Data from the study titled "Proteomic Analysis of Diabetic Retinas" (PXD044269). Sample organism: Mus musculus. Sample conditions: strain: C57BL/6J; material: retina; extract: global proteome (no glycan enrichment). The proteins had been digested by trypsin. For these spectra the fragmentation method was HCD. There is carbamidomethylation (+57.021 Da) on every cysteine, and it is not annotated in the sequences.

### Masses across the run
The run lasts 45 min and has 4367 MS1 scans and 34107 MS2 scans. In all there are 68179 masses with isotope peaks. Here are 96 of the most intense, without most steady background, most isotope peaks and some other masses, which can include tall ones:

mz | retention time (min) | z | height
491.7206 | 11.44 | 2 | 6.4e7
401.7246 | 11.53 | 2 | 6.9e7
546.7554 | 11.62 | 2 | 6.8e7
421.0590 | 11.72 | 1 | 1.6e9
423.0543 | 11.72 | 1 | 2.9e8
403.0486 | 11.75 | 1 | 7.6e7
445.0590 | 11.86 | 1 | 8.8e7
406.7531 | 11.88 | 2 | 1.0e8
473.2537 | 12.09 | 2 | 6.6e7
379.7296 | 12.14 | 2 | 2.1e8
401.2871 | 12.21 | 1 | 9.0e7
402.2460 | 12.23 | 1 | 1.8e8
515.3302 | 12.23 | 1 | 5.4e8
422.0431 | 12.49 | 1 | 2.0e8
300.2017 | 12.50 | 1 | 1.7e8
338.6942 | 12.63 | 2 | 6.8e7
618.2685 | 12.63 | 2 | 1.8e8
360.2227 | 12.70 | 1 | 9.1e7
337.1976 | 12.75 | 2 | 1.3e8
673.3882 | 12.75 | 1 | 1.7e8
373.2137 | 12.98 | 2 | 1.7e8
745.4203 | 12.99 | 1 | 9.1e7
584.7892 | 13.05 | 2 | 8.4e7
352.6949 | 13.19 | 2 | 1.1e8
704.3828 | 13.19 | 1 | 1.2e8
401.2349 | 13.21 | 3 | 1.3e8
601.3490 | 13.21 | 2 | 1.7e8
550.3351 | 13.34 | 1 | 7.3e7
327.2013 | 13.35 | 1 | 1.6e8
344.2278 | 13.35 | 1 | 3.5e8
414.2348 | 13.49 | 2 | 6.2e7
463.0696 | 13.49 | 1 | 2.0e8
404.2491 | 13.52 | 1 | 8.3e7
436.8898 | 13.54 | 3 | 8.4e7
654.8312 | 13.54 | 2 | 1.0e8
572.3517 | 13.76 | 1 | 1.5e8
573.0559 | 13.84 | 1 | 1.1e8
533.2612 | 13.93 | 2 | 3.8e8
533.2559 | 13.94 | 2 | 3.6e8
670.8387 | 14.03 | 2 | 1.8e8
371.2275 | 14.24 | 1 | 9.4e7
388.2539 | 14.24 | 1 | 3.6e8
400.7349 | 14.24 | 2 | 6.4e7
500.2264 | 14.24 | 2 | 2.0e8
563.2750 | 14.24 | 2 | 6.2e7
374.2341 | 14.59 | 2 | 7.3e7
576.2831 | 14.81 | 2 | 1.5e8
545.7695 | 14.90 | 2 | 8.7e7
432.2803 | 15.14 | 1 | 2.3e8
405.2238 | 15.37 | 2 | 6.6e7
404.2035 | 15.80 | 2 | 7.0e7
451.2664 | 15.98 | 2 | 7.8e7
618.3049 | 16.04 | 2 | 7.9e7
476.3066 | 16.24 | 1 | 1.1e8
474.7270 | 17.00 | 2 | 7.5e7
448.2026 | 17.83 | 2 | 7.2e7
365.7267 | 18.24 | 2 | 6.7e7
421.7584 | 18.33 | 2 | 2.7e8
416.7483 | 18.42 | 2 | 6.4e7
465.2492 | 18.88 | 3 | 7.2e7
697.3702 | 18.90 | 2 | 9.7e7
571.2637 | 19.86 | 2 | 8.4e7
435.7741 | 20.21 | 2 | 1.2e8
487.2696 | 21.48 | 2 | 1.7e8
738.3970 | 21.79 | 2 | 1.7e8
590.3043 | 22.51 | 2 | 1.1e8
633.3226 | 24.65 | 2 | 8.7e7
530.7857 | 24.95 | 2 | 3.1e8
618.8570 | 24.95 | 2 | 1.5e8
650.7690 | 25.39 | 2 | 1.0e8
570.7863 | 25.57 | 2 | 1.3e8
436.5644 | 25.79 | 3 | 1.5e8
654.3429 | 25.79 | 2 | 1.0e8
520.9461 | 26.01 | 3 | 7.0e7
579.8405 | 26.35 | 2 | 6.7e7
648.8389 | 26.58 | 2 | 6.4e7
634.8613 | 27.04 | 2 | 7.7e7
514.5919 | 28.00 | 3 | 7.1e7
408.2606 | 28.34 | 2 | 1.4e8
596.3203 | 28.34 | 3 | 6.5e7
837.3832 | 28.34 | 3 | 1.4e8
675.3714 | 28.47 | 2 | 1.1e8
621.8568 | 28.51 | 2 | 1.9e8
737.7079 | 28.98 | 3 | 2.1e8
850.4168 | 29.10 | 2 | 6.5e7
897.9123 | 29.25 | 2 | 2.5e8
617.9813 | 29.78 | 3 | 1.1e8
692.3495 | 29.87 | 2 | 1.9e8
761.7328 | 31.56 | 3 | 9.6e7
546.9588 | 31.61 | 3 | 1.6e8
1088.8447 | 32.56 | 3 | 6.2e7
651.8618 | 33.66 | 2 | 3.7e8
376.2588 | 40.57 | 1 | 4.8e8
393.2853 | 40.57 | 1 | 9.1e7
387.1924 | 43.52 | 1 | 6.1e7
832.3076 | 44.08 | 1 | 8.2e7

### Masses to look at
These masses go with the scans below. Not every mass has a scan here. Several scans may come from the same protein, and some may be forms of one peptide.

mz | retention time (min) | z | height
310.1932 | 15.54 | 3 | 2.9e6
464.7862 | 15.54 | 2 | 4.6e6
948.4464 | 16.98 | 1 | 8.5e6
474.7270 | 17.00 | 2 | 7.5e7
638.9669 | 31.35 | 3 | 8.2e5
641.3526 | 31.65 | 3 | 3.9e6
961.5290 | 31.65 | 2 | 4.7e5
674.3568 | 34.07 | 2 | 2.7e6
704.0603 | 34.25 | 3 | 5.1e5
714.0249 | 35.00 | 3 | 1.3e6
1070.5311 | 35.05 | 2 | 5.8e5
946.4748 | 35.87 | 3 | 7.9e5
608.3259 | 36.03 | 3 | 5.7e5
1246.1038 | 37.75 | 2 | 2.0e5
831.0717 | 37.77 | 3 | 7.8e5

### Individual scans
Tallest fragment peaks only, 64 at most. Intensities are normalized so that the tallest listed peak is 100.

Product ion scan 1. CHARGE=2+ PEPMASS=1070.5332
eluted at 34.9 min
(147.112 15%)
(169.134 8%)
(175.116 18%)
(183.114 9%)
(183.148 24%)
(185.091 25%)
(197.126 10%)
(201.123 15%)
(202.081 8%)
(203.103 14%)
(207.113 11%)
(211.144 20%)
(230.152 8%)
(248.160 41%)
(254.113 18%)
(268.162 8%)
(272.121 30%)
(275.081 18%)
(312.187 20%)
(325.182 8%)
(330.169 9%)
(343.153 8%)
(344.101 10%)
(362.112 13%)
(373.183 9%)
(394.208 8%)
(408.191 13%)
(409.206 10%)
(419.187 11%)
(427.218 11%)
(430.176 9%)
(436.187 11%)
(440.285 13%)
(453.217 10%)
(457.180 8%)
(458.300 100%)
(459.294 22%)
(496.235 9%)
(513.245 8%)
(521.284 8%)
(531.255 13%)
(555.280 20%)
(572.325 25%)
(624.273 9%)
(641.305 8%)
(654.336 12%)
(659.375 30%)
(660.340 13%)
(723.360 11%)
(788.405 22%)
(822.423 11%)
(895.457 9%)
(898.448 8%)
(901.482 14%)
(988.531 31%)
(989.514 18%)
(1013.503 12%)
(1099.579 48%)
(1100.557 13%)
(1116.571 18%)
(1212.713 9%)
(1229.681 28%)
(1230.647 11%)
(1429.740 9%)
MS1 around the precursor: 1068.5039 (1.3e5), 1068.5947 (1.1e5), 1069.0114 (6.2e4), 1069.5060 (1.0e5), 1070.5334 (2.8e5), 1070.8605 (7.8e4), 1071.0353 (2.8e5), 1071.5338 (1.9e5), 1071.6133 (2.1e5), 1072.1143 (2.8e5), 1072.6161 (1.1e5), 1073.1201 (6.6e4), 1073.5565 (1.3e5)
Ion assignments:
y1: 147.11
int(SL-H2O): 183.11
int(PL-CO): 183.15
b2-H2O: 185.09
int(SL): 201.12
int(NS): 202.08
b2: 203.10
int(PL): 211.14
y2-H2O: 230.15
y2: 248.16
b3-H2O: 272.12
int(CN): 275.08
int(CNS-H2O): 344.10
int(CNS): 362.11
b4-H2O: 419.19
y4-H2O: 440.29
y4: 458.30
y6: 659.38
y7: 788.41
y8: 901.48
y9: 988.53
y10-NH3: 1099.58
y10: 1116.57
y11: 1229.68
Candidate peptides:
1) TTSFCNSLIQSLESNPLTK, 0.99
Source protein: Retinal-specific phospholipid-transporting ATPase ABCA4 (Abca4, O35600)

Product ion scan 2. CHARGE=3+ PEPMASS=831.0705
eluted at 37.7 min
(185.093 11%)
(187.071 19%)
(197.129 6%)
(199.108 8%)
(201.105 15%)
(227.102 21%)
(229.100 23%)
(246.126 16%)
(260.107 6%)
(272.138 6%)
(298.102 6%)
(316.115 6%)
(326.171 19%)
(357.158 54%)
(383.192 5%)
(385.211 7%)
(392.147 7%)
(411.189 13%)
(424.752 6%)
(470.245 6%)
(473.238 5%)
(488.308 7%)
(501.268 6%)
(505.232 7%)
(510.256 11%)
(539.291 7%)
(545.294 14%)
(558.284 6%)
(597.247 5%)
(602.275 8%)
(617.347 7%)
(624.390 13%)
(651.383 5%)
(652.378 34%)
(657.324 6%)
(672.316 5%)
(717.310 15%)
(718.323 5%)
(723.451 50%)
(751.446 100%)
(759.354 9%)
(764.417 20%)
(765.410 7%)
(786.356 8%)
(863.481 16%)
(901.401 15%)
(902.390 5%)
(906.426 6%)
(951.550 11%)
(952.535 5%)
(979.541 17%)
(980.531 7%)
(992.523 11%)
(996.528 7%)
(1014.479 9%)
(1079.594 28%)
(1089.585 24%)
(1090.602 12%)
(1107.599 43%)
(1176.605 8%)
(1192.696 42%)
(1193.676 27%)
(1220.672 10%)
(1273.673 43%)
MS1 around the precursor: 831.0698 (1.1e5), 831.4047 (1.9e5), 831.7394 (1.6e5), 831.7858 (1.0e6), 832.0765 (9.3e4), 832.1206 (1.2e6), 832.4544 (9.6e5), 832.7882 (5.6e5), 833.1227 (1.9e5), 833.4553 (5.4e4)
Ion assignments:
a2: 197.13
a4: 383.19
b4: 411.19
y4: 501.27
y5: 558.28
b6: 597.25
y6: 672.32
y7: 759.35
y8: 906.43
Candidate peptides:
1) [Gln->pyro-Glu]-QLGEEGITTEAVLNFFSNGPQEK, 0.90
Source protein: Retinal-specific phospholipid-transporting ATPase ABCA4 (Abca4, O35600)
Probable co-eluting peptide: DRIPGIVPMQIPSPEVFEDLIK, 3+, precursor 831.79. Ions: y4 488.31, b5 539.29, y5 617.35, b6 652.38, b7 751.45, y6 764.42, y7 863.48, y8 992.52, y10 1176.61, b11 1220.67

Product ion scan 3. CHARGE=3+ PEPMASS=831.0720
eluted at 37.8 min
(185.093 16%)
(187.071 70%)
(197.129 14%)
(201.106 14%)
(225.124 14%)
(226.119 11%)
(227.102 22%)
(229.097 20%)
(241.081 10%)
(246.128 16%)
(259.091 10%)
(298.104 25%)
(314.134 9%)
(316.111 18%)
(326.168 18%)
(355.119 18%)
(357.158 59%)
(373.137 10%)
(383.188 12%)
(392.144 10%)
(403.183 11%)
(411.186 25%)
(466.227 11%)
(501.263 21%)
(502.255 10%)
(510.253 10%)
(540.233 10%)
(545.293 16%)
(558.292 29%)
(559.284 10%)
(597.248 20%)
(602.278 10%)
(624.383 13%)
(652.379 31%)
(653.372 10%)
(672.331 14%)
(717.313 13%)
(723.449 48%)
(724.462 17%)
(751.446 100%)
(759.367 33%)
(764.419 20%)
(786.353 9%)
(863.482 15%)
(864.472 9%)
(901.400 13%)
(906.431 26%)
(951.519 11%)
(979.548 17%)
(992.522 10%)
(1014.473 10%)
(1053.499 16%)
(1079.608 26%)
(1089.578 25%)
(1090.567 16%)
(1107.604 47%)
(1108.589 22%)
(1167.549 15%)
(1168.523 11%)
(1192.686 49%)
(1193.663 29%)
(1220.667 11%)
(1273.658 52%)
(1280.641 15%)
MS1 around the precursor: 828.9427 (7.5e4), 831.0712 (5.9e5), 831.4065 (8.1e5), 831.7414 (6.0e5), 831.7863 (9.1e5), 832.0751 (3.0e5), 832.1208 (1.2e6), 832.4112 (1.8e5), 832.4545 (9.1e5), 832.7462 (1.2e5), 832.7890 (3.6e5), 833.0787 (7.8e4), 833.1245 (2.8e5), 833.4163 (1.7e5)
The same precursor as scan 2 and at about the same time. Shared peaks include that scan's b4, b6, y4, y5, y6, y7 and y8.
Ion assignments:
a2: 197.13
b2: 225.12
b4: 411.19
y4: 501.26
b5: 540.23
y5: 558.29
b6: 597.25
y6: 672.33
y7: 759.37
y8: 906.43
y9: 1053.50
y10: 1167.55
y11: 1280.64
Candidate peptides:
1) [Gln->pyro-Glu]-QLGEEGITTEAVLNFFSNGPQEK, 0.99
Source protein: Retinal-specific phospholipid-transporting ATPase ABCA4 (Abca4, O35600)
Probable co-eluting peptide: DRIPGIVPMQIPSPEVFEDLIK, 3+, precursor 831.79. Ions: b6 652.38, b7 751.45, y6 764.42, y9 1089.58, b10 1107.60

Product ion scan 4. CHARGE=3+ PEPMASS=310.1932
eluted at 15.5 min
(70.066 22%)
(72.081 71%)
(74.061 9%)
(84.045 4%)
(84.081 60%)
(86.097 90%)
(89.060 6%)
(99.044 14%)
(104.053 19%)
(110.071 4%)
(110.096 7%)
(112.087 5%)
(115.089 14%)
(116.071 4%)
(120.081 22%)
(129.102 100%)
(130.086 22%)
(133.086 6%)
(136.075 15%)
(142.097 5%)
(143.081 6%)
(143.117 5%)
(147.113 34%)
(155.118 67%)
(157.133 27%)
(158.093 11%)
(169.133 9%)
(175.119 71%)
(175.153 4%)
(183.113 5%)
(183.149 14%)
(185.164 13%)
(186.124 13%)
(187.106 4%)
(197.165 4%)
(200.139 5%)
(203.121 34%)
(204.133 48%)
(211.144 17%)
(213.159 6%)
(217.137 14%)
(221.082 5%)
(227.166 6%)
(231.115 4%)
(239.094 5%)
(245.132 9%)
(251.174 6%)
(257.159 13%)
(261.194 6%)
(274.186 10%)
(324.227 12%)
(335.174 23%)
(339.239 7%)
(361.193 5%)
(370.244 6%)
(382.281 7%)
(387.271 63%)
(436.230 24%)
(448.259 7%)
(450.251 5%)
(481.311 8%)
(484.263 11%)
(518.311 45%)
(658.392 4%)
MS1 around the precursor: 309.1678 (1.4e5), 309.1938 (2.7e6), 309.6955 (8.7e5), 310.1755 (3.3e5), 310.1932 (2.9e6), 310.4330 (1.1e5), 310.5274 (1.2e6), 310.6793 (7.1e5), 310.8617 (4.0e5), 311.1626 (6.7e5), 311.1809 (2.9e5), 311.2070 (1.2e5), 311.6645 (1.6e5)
Ion assignments:
immonium P: 70.07
y1(2+): 74.06
immonium K-NH3: 84.08
immonium L/I: 86.10
immonium M: 104.05
a2: 115.09
y1-H2O: 129.10
y1-NH3: 130.09
b2: 143.08
y1: 147.11
y2-H2O: 186.12
y2-NH3: 187.11
y2: 204.13
int(PLL): 324.23
y3: 335.17
int(KPL): 339.24
y4: 448.26
b5: 481.31
y6: 658.39
Candidate peptides:
1) AAKPLLMGK, 0.99
Source protein: Retinal-specific phospholipid-transporting ATPase ABCA4 (Abca4, O35600)

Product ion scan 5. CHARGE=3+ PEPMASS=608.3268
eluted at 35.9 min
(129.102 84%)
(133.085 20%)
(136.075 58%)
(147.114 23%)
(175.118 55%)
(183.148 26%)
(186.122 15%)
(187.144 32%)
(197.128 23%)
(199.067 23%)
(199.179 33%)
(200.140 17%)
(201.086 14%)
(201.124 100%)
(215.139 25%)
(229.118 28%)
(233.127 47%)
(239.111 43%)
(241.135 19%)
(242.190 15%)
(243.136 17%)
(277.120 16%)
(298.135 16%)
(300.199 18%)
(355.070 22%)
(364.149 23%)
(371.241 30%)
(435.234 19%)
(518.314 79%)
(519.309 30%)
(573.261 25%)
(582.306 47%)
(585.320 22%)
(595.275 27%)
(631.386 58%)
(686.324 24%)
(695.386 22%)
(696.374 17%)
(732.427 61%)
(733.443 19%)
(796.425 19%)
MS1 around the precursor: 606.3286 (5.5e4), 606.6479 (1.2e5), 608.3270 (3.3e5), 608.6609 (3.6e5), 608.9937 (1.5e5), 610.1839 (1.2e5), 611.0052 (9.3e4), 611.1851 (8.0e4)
Ion assignments:
y1: 175.12
a2: 201.12
b2: 229.12
y3: 435.23
y4: 582.31
b5: 585.32
y5-CH4SO: 631.39
y5: 695.39
y6: 796.43
Candidate peptides:
1) DILKDEEALTLFLM[Oxidation]R, 0.99
Source protein: Retinal-specific phospholipid-transporting ATPase ABCA4 (Abca4, O35600)

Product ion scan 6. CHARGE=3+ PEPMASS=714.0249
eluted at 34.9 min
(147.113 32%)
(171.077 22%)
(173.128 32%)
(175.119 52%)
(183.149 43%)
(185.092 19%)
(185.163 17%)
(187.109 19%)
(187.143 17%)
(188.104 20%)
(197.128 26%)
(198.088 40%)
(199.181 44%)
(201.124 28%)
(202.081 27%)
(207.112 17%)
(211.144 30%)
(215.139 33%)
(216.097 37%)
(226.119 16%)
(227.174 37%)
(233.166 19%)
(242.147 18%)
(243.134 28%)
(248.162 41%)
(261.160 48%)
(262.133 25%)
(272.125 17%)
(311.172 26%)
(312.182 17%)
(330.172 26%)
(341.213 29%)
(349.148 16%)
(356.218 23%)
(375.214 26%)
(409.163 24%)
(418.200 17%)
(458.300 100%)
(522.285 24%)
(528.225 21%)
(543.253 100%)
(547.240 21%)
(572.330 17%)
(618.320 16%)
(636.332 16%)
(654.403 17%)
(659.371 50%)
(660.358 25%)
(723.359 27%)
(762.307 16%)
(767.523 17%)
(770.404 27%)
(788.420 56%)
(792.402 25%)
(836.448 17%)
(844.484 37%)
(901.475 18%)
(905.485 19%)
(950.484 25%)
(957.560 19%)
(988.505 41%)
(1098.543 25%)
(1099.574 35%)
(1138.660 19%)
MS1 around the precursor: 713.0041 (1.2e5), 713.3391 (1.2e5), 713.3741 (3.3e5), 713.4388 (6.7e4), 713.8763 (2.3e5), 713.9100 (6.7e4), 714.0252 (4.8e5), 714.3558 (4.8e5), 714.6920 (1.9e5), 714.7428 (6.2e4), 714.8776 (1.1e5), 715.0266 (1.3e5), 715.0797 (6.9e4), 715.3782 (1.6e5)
Same neutral mass as scan 1, at another charge and at about the same time. Shared peaks include scan 1's y1, y2, y4, y6 and y7.
Ion assignments:
y1: 147.11
b2-H2O: 185.09
y2: 248.16
b3-H2O: 272.13
y4: 458.30
y5: 572.33
y6: 659.37
y7-H2O: 770.40
y7: 788.42
y10-NH3: 1099.57
Candidate peptides:
1) TTSFCNSLIQSLESNPLTK, 0.90
Source protein: Retinal-specific phospholipid-transporting ATPase ABCA4 (Abca4, O35600)

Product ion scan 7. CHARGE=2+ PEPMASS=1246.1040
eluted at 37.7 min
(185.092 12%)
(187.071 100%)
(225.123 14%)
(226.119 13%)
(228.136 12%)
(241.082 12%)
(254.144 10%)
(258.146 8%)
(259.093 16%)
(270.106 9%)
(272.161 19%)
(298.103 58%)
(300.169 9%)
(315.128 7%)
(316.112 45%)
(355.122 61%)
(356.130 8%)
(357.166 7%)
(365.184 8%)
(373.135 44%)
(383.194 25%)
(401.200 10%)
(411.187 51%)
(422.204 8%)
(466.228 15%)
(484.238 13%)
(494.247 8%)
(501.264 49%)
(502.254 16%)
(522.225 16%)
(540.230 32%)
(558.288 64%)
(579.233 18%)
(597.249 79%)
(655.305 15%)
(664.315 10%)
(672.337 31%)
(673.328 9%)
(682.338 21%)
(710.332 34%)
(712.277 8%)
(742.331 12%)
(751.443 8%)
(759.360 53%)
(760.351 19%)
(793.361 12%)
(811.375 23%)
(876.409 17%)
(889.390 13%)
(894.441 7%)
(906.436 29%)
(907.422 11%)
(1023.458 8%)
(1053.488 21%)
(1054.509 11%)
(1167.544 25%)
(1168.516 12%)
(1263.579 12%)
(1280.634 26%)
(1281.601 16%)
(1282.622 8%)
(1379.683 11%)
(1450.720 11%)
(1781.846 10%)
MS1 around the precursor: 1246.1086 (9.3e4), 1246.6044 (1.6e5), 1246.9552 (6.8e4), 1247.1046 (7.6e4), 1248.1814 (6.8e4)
The same neutral mass as scan 3, in a different charge state and at about the same time. Shared peaks include that scan's y4, y5, y6, y7, y8, y9, y10 and y11.
Ion assignments:
int(GE): 187.07
b2: 225.12
int(PQ): 226.12
int(EE-H2O): 241.08
y2-H2O: 258.15
int(EE): 259.09
int(GIT): 272.16
int(GEE-H2O): 298.10
int(GEE): 316.11
int(GEEG): 373.14
int(EGIT): 401.20
b4: 411.19
y4-NH3: 484.24
y4: 501.26
b5-H2O: 522.23
b5: 540.23
y5: 558.29
b6-H2O: 579.23
b6: 597.25
y6-NH3: 655.31
y6: 672.34
a7: 682.34
b7: 710.33
y7-NH3: 742.33
y7: 759.36
b8-H2O: 793.36
b8: 811.38
y8-NH3: 889.39
y8: 906.44
b10-H2O: 1023.46
y9: 1053.49
y10: 1167.54
y11-NH3: 1263.58
y11: 1280.63
y12: 1379.68
y13: 1450.72
y16: 1781.85
Candidate peptides:
1) [Gln->pyro-Glu]-QLGEEGITTEAVLNFFSNGPQEK, 0.99
Source protein: Retinal-specific phospholipid-transporting ATPase ABCA4 (Abca4, O35600)

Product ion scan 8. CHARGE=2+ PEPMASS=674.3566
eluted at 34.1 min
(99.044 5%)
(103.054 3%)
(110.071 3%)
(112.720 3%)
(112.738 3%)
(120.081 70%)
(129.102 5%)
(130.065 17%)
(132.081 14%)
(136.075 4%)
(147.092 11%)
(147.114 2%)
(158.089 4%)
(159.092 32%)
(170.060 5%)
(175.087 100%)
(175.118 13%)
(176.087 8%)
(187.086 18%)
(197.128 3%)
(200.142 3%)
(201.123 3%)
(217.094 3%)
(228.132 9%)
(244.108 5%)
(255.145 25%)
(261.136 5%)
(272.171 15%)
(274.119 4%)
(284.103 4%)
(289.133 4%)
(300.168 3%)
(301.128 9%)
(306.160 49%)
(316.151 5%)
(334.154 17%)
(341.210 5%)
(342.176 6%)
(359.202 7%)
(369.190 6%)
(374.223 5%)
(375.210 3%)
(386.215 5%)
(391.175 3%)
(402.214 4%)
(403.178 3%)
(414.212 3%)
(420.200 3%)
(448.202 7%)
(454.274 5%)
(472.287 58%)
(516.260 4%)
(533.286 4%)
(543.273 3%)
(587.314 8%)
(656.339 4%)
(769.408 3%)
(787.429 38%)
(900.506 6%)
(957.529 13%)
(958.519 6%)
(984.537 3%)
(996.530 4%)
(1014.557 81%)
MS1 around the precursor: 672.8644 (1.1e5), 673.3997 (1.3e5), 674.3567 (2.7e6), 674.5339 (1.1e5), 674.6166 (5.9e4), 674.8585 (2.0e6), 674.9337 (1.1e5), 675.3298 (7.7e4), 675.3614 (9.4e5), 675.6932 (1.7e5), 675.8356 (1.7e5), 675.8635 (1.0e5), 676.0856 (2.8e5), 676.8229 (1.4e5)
Ion assignments:
immonium F: 120.08
immonium W: 159.09
y1: 175.12
int(LS): 201.12
int(GGI): 228.13
int(WG): 244.11
y2-NH3: 255.15
y2: 272.17
int(WGG): 301.13
a2: 306.16
int(LSD): 316.15
b2: 334.15
y3-NH3: 342.18
y3: 359.20
b3: 391.18
int(SDLS): 403.18
int(WGGI): 414.21
a4: 420.20
b4: 448.20
y4-H2O: 454.27
y4: 472.29
b5-H2O: 543.27
y5: 587.31
y6-H2O: 656.34
y7: 787.43
y8: 900.51
y9: 957.53
y10: 1014.56
Candidate peptides:
1) FWGGILSDLSPR, 0.99
Source protein: Retinal-specific phospholipid-transporting ATPase ABCA4 (Abca4, O35600)

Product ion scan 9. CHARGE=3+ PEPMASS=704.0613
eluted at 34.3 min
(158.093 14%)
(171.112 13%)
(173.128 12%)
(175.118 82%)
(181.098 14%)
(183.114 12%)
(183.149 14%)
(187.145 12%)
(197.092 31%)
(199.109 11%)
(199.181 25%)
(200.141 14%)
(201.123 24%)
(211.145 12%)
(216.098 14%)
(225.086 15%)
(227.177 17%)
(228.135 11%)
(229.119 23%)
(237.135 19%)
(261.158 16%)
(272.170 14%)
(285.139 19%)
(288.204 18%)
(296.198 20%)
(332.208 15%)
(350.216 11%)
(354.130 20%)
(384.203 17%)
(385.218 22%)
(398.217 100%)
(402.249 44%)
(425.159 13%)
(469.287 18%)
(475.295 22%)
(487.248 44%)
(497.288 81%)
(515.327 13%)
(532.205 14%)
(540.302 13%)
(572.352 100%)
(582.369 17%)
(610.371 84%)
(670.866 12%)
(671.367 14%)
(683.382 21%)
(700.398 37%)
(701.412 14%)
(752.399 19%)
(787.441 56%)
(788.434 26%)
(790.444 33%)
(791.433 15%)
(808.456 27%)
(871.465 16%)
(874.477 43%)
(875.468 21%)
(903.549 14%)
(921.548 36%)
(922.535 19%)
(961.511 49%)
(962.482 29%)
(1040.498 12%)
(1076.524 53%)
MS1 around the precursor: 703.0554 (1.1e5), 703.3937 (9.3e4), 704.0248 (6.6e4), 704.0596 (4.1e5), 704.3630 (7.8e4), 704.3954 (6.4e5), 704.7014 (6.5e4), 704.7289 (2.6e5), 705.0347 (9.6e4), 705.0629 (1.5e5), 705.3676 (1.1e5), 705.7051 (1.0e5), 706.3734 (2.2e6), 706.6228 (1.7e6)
Ion assignments:
y1-NH3: 158.09
int(GI): 171.11
y1: 175.12
int(PT-H2O): 181.10
int(LP-CO): 183.15
int(PT): 199.11
int(LL-CO): 199.18
int(LD-CO): 201.12
int(LP): 211.15
int(SQ): 216.10
int(LL): 227.18
int(IN): 228.14
int(LD): 229.12
int(HV): 237.14
b2: 261.16
y2: 288.20
int(HVL): 350.22
int(FHV): 384.20
y3-NH3: 385.22
b3: 398.22
y3: 402.25
b4: 497.29
y4: 515.33
int(PTLLD): 540.30
y5: 572.35
b5: 610.37
y6-NH3: 683.38
y6: 700.40
y7: 787.44
b7: 808.46
y8: 874.48
b8-H2O: 903.55
b8: 921.55
y9: 961.51
y10: 1076.52
Candidate peptides:
1) LFHVLPTLLDSSSQGINLR, 0.99
Source protein: Retinal-specific phospholipid-transporting ATPase ABCA4 (Abca4, O35600)

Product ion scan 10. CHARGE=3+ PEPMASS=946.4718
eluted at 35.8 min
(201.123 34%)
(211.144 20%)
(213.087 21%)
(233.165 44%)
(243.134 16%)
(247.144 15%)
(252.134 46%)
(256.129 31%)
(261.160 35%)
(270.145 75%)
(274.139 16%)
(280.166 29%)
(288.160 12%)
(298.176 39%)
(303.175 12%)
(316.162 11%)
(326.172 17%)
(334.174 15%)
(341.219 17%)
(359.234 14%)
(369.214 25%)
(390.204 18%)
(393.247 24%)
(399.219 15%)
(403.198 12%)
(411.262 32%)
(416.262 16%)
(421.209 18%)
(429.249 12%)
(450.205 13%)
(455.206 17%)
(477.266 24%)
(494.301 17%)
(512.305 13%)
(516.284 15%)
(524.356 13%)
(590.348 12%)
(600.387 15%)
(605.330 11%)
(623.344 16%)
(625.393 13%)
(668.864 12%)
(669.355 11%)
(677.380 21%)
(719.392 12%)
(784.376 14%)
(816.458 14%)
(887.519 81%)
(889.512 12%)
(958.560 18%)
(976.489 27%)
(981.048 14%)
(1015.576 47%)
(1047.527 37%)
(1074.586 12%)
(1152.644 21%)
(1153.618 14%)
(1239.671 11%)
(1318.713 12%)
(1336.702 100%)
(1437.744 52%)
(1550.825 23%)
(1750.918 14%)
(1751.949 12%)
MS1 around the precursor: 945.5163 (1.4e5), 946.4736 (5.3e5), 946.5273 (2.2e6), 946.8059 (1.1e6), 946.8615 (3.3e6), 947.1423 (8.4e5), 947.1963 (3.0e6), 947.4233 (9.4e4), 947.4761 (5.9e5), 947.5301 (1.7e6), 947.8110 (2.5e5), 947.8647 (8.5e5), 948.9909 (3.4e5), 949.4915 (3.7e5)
Ion assignments:
a2: 201.12
y2: 303.18
y3: 416.26
y5: 600.39
y7: 816.46
y8: 976.49
y9: 1047.53
Candidate peptides:
1) VEQFAYGVPDLELTDIACSEALLQR, 0.90
Source protein: Retinal-specific phospholipid-transporting ATPase ABCA4 (Abca4, O35600)
Probable co-eluting peptide: LSSVFIETPISLITPSHGAPLSLGSSVK, 3+, precursor 946.53. Ions: y5 477.27, y6 590.35, y7 677.38, y9 887.52, y10 958.56, y11 1015.58, y12 1152.64, y13 1239.67

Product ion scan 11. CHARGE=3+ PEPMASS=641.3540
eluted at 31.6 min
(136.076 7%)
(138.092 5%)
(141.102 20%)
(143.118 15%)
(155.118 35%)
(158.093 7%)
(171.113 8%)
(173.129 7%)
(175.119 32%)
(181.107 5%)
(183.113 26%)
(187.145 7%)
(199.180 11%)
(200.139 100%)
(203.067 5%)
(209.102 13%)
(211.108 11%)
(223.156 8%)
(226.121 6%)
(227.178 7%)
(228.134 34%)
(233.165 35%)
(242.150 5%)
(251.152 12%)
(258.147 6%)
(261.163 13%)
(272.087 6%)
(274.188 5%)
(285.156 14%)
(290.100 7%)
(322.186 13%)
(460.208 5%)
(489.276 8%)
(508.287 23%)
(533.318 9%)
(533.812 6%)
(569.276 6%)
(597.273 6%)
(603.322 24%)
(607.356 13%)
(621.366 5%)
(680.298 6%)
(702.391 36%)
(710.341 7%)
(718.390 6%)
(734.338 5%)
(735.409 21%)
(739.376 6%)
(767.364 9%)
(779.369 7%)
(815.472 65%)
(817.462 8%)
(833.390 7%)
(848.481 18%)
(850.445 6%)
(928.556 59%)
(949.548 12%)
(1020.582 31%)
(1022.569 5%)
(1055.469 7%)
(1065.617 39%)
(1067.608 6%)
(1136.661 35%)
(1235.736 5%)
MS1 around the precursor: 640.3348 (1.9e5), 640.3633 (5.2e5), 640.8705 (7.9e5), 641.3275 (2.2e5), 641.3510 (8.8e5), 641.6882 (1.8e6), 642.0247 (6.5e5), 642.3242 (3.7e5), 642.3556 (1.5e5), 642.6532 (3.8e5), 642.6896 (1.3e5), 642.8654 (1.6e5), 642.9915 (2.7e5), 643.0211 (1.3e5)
Ion assignments:
int(IG-CO): 143.12
y1-NH3: 158.09
int(IG): 171.11
y1: 175.12
int(AH-CO): 181.11
int(LL-CO): 199.18
a2: 200.14
int(SD): 203.07
int(AH): 209.10
b2-NH3: 211.11
int(HL-CO): 223.16
int(LL): 227.18
b2: 228.13
int(HL): 251.15
int(GLS): 258.15
int(SDS-H2O): 272.09
y2: 274.19
b3: 285.16
int(SDS): 290.10
int(AHL): 322.19
y4: 489.28
y9(2+): 533.32
y5: 603.32
y6: 702.39
y7: 815.47
y8: 928.56
y9: 1065.62
y10: 1136.66
y11: 1235.74
Candidate peptides:
1) NIGLSDSVAHLLVNSQVR, 0.99
Source protein: Retinal-specific phospholipid-transporting ATPase ABCA4 (Abca4, O35600)

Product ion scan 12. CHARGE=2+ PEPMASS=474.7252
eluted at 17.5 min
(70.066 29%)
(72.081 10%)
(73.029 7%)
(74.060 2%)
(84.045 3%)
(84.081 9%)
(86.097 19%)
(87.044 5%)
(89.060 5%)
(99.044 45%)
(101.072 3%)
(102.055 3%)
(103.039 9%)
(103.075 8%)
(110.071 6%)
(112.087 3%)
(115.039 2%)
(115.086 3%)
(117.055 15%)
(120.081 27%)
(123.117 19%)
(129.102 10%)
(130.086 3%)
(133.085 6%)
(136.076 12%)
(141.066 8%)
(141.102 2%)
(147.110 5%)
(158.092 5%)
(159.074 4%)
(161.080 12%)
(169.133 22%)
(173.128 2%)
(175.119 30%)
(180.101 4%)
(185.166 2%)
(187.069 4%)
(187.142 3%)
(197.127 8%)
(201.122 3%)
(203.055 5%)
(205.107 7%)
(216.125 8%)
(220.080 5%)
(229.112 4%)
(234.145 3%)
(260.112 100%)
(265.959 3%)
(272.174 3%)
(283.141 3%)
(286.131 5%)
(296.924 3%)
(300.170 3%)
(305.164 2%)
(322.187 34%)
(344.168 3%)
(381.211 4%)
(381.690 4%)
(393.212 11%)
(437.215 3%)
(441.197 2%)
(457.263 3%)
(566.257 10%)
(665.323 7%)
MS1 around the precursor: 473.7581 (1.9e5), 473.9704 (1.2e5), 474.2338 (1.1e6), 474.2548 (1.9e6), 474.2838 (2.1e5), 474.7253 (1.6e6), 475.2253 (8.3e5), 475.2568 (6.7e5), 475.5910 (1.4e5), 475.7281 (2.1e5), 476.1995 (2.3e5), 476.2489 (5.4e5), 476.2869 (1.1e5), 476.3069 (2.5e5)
Ion assignments:
immonium P: 70.07
immonium V: 72.08
immonium E-H2O: 84.05
immonium E: 102.06
immonium R-NH3: 112.09
immonium F: 120.08
y1-NH3: 158.09
a2: 159.07
y1: 175.12
b2: 187.07
y2-NH3: 305.16
y2: 322.19
y6(2+): 381.69
y3: 437.22
int(DPVE): 441.20
y4: 566.26
y5: 665.32
Candidate peptides:
1) ADPVEDFR, 0.99
Source protein: Retinal-specific phospholipid-transporting ATPase ABCA4 (Abca4, O35600)

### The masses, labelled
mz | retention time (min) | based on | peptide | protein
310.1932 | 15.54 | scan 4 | AAKPLLMGK | Abca4
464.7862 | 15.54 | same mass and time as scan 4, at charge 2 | AAKPLLMGK | Abca4
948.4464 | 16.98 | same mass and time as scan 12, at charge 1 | ADPVEDFR | Abca4
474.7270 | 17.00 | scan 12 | ADPVEDFR | Abca4
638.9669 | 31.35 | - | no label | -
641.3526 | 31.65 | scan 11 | NIGLSDSVAHLLVNSQVR | Abca4
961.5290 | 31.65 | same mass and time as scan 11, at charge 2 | NIGLSDSVAHLLVNSQVR | Abca4
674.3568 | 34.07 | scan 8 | FWGGILSDLSPR | Abca4
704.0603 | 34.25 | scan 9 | LFHVLPTLLDSSSQGINLR | Abca4
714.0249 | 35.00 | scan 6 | TTSFCNSLIQSLESNPLTK | Abca4
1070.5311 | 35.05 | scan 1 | TTSFCNSLIQSLESNPLTK | Abca4
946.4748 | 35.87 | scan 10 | VEQFAYGVPDLELTDIACSEALLQR | Abca4
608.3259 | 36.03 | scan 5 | DILKDEEALTLFLM[Oxidation]R | Abca4
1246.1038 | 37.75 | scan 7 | [Gln->pyro-Glu]-QLGEEGITTEAVLNFFSNGPQEK | Abca4
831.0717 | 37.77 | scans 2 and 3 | [Gln->pyro-Glu]-QLGEEGITTEAVLNFFSNGPQEK | Abca4

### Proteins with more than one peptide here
- Scans 1, 2, 3, 4, 5, 6, 7, 8, 9, 10, 11 and 12: 9 peptides of Retinal-specific phospholipid-transporting ATPase ABCA4 (Abca4, O35600). These scans cover residues 155-212, 253-283, 366-384, 389-397, 467-489 and 595-602 of its 2310 residues.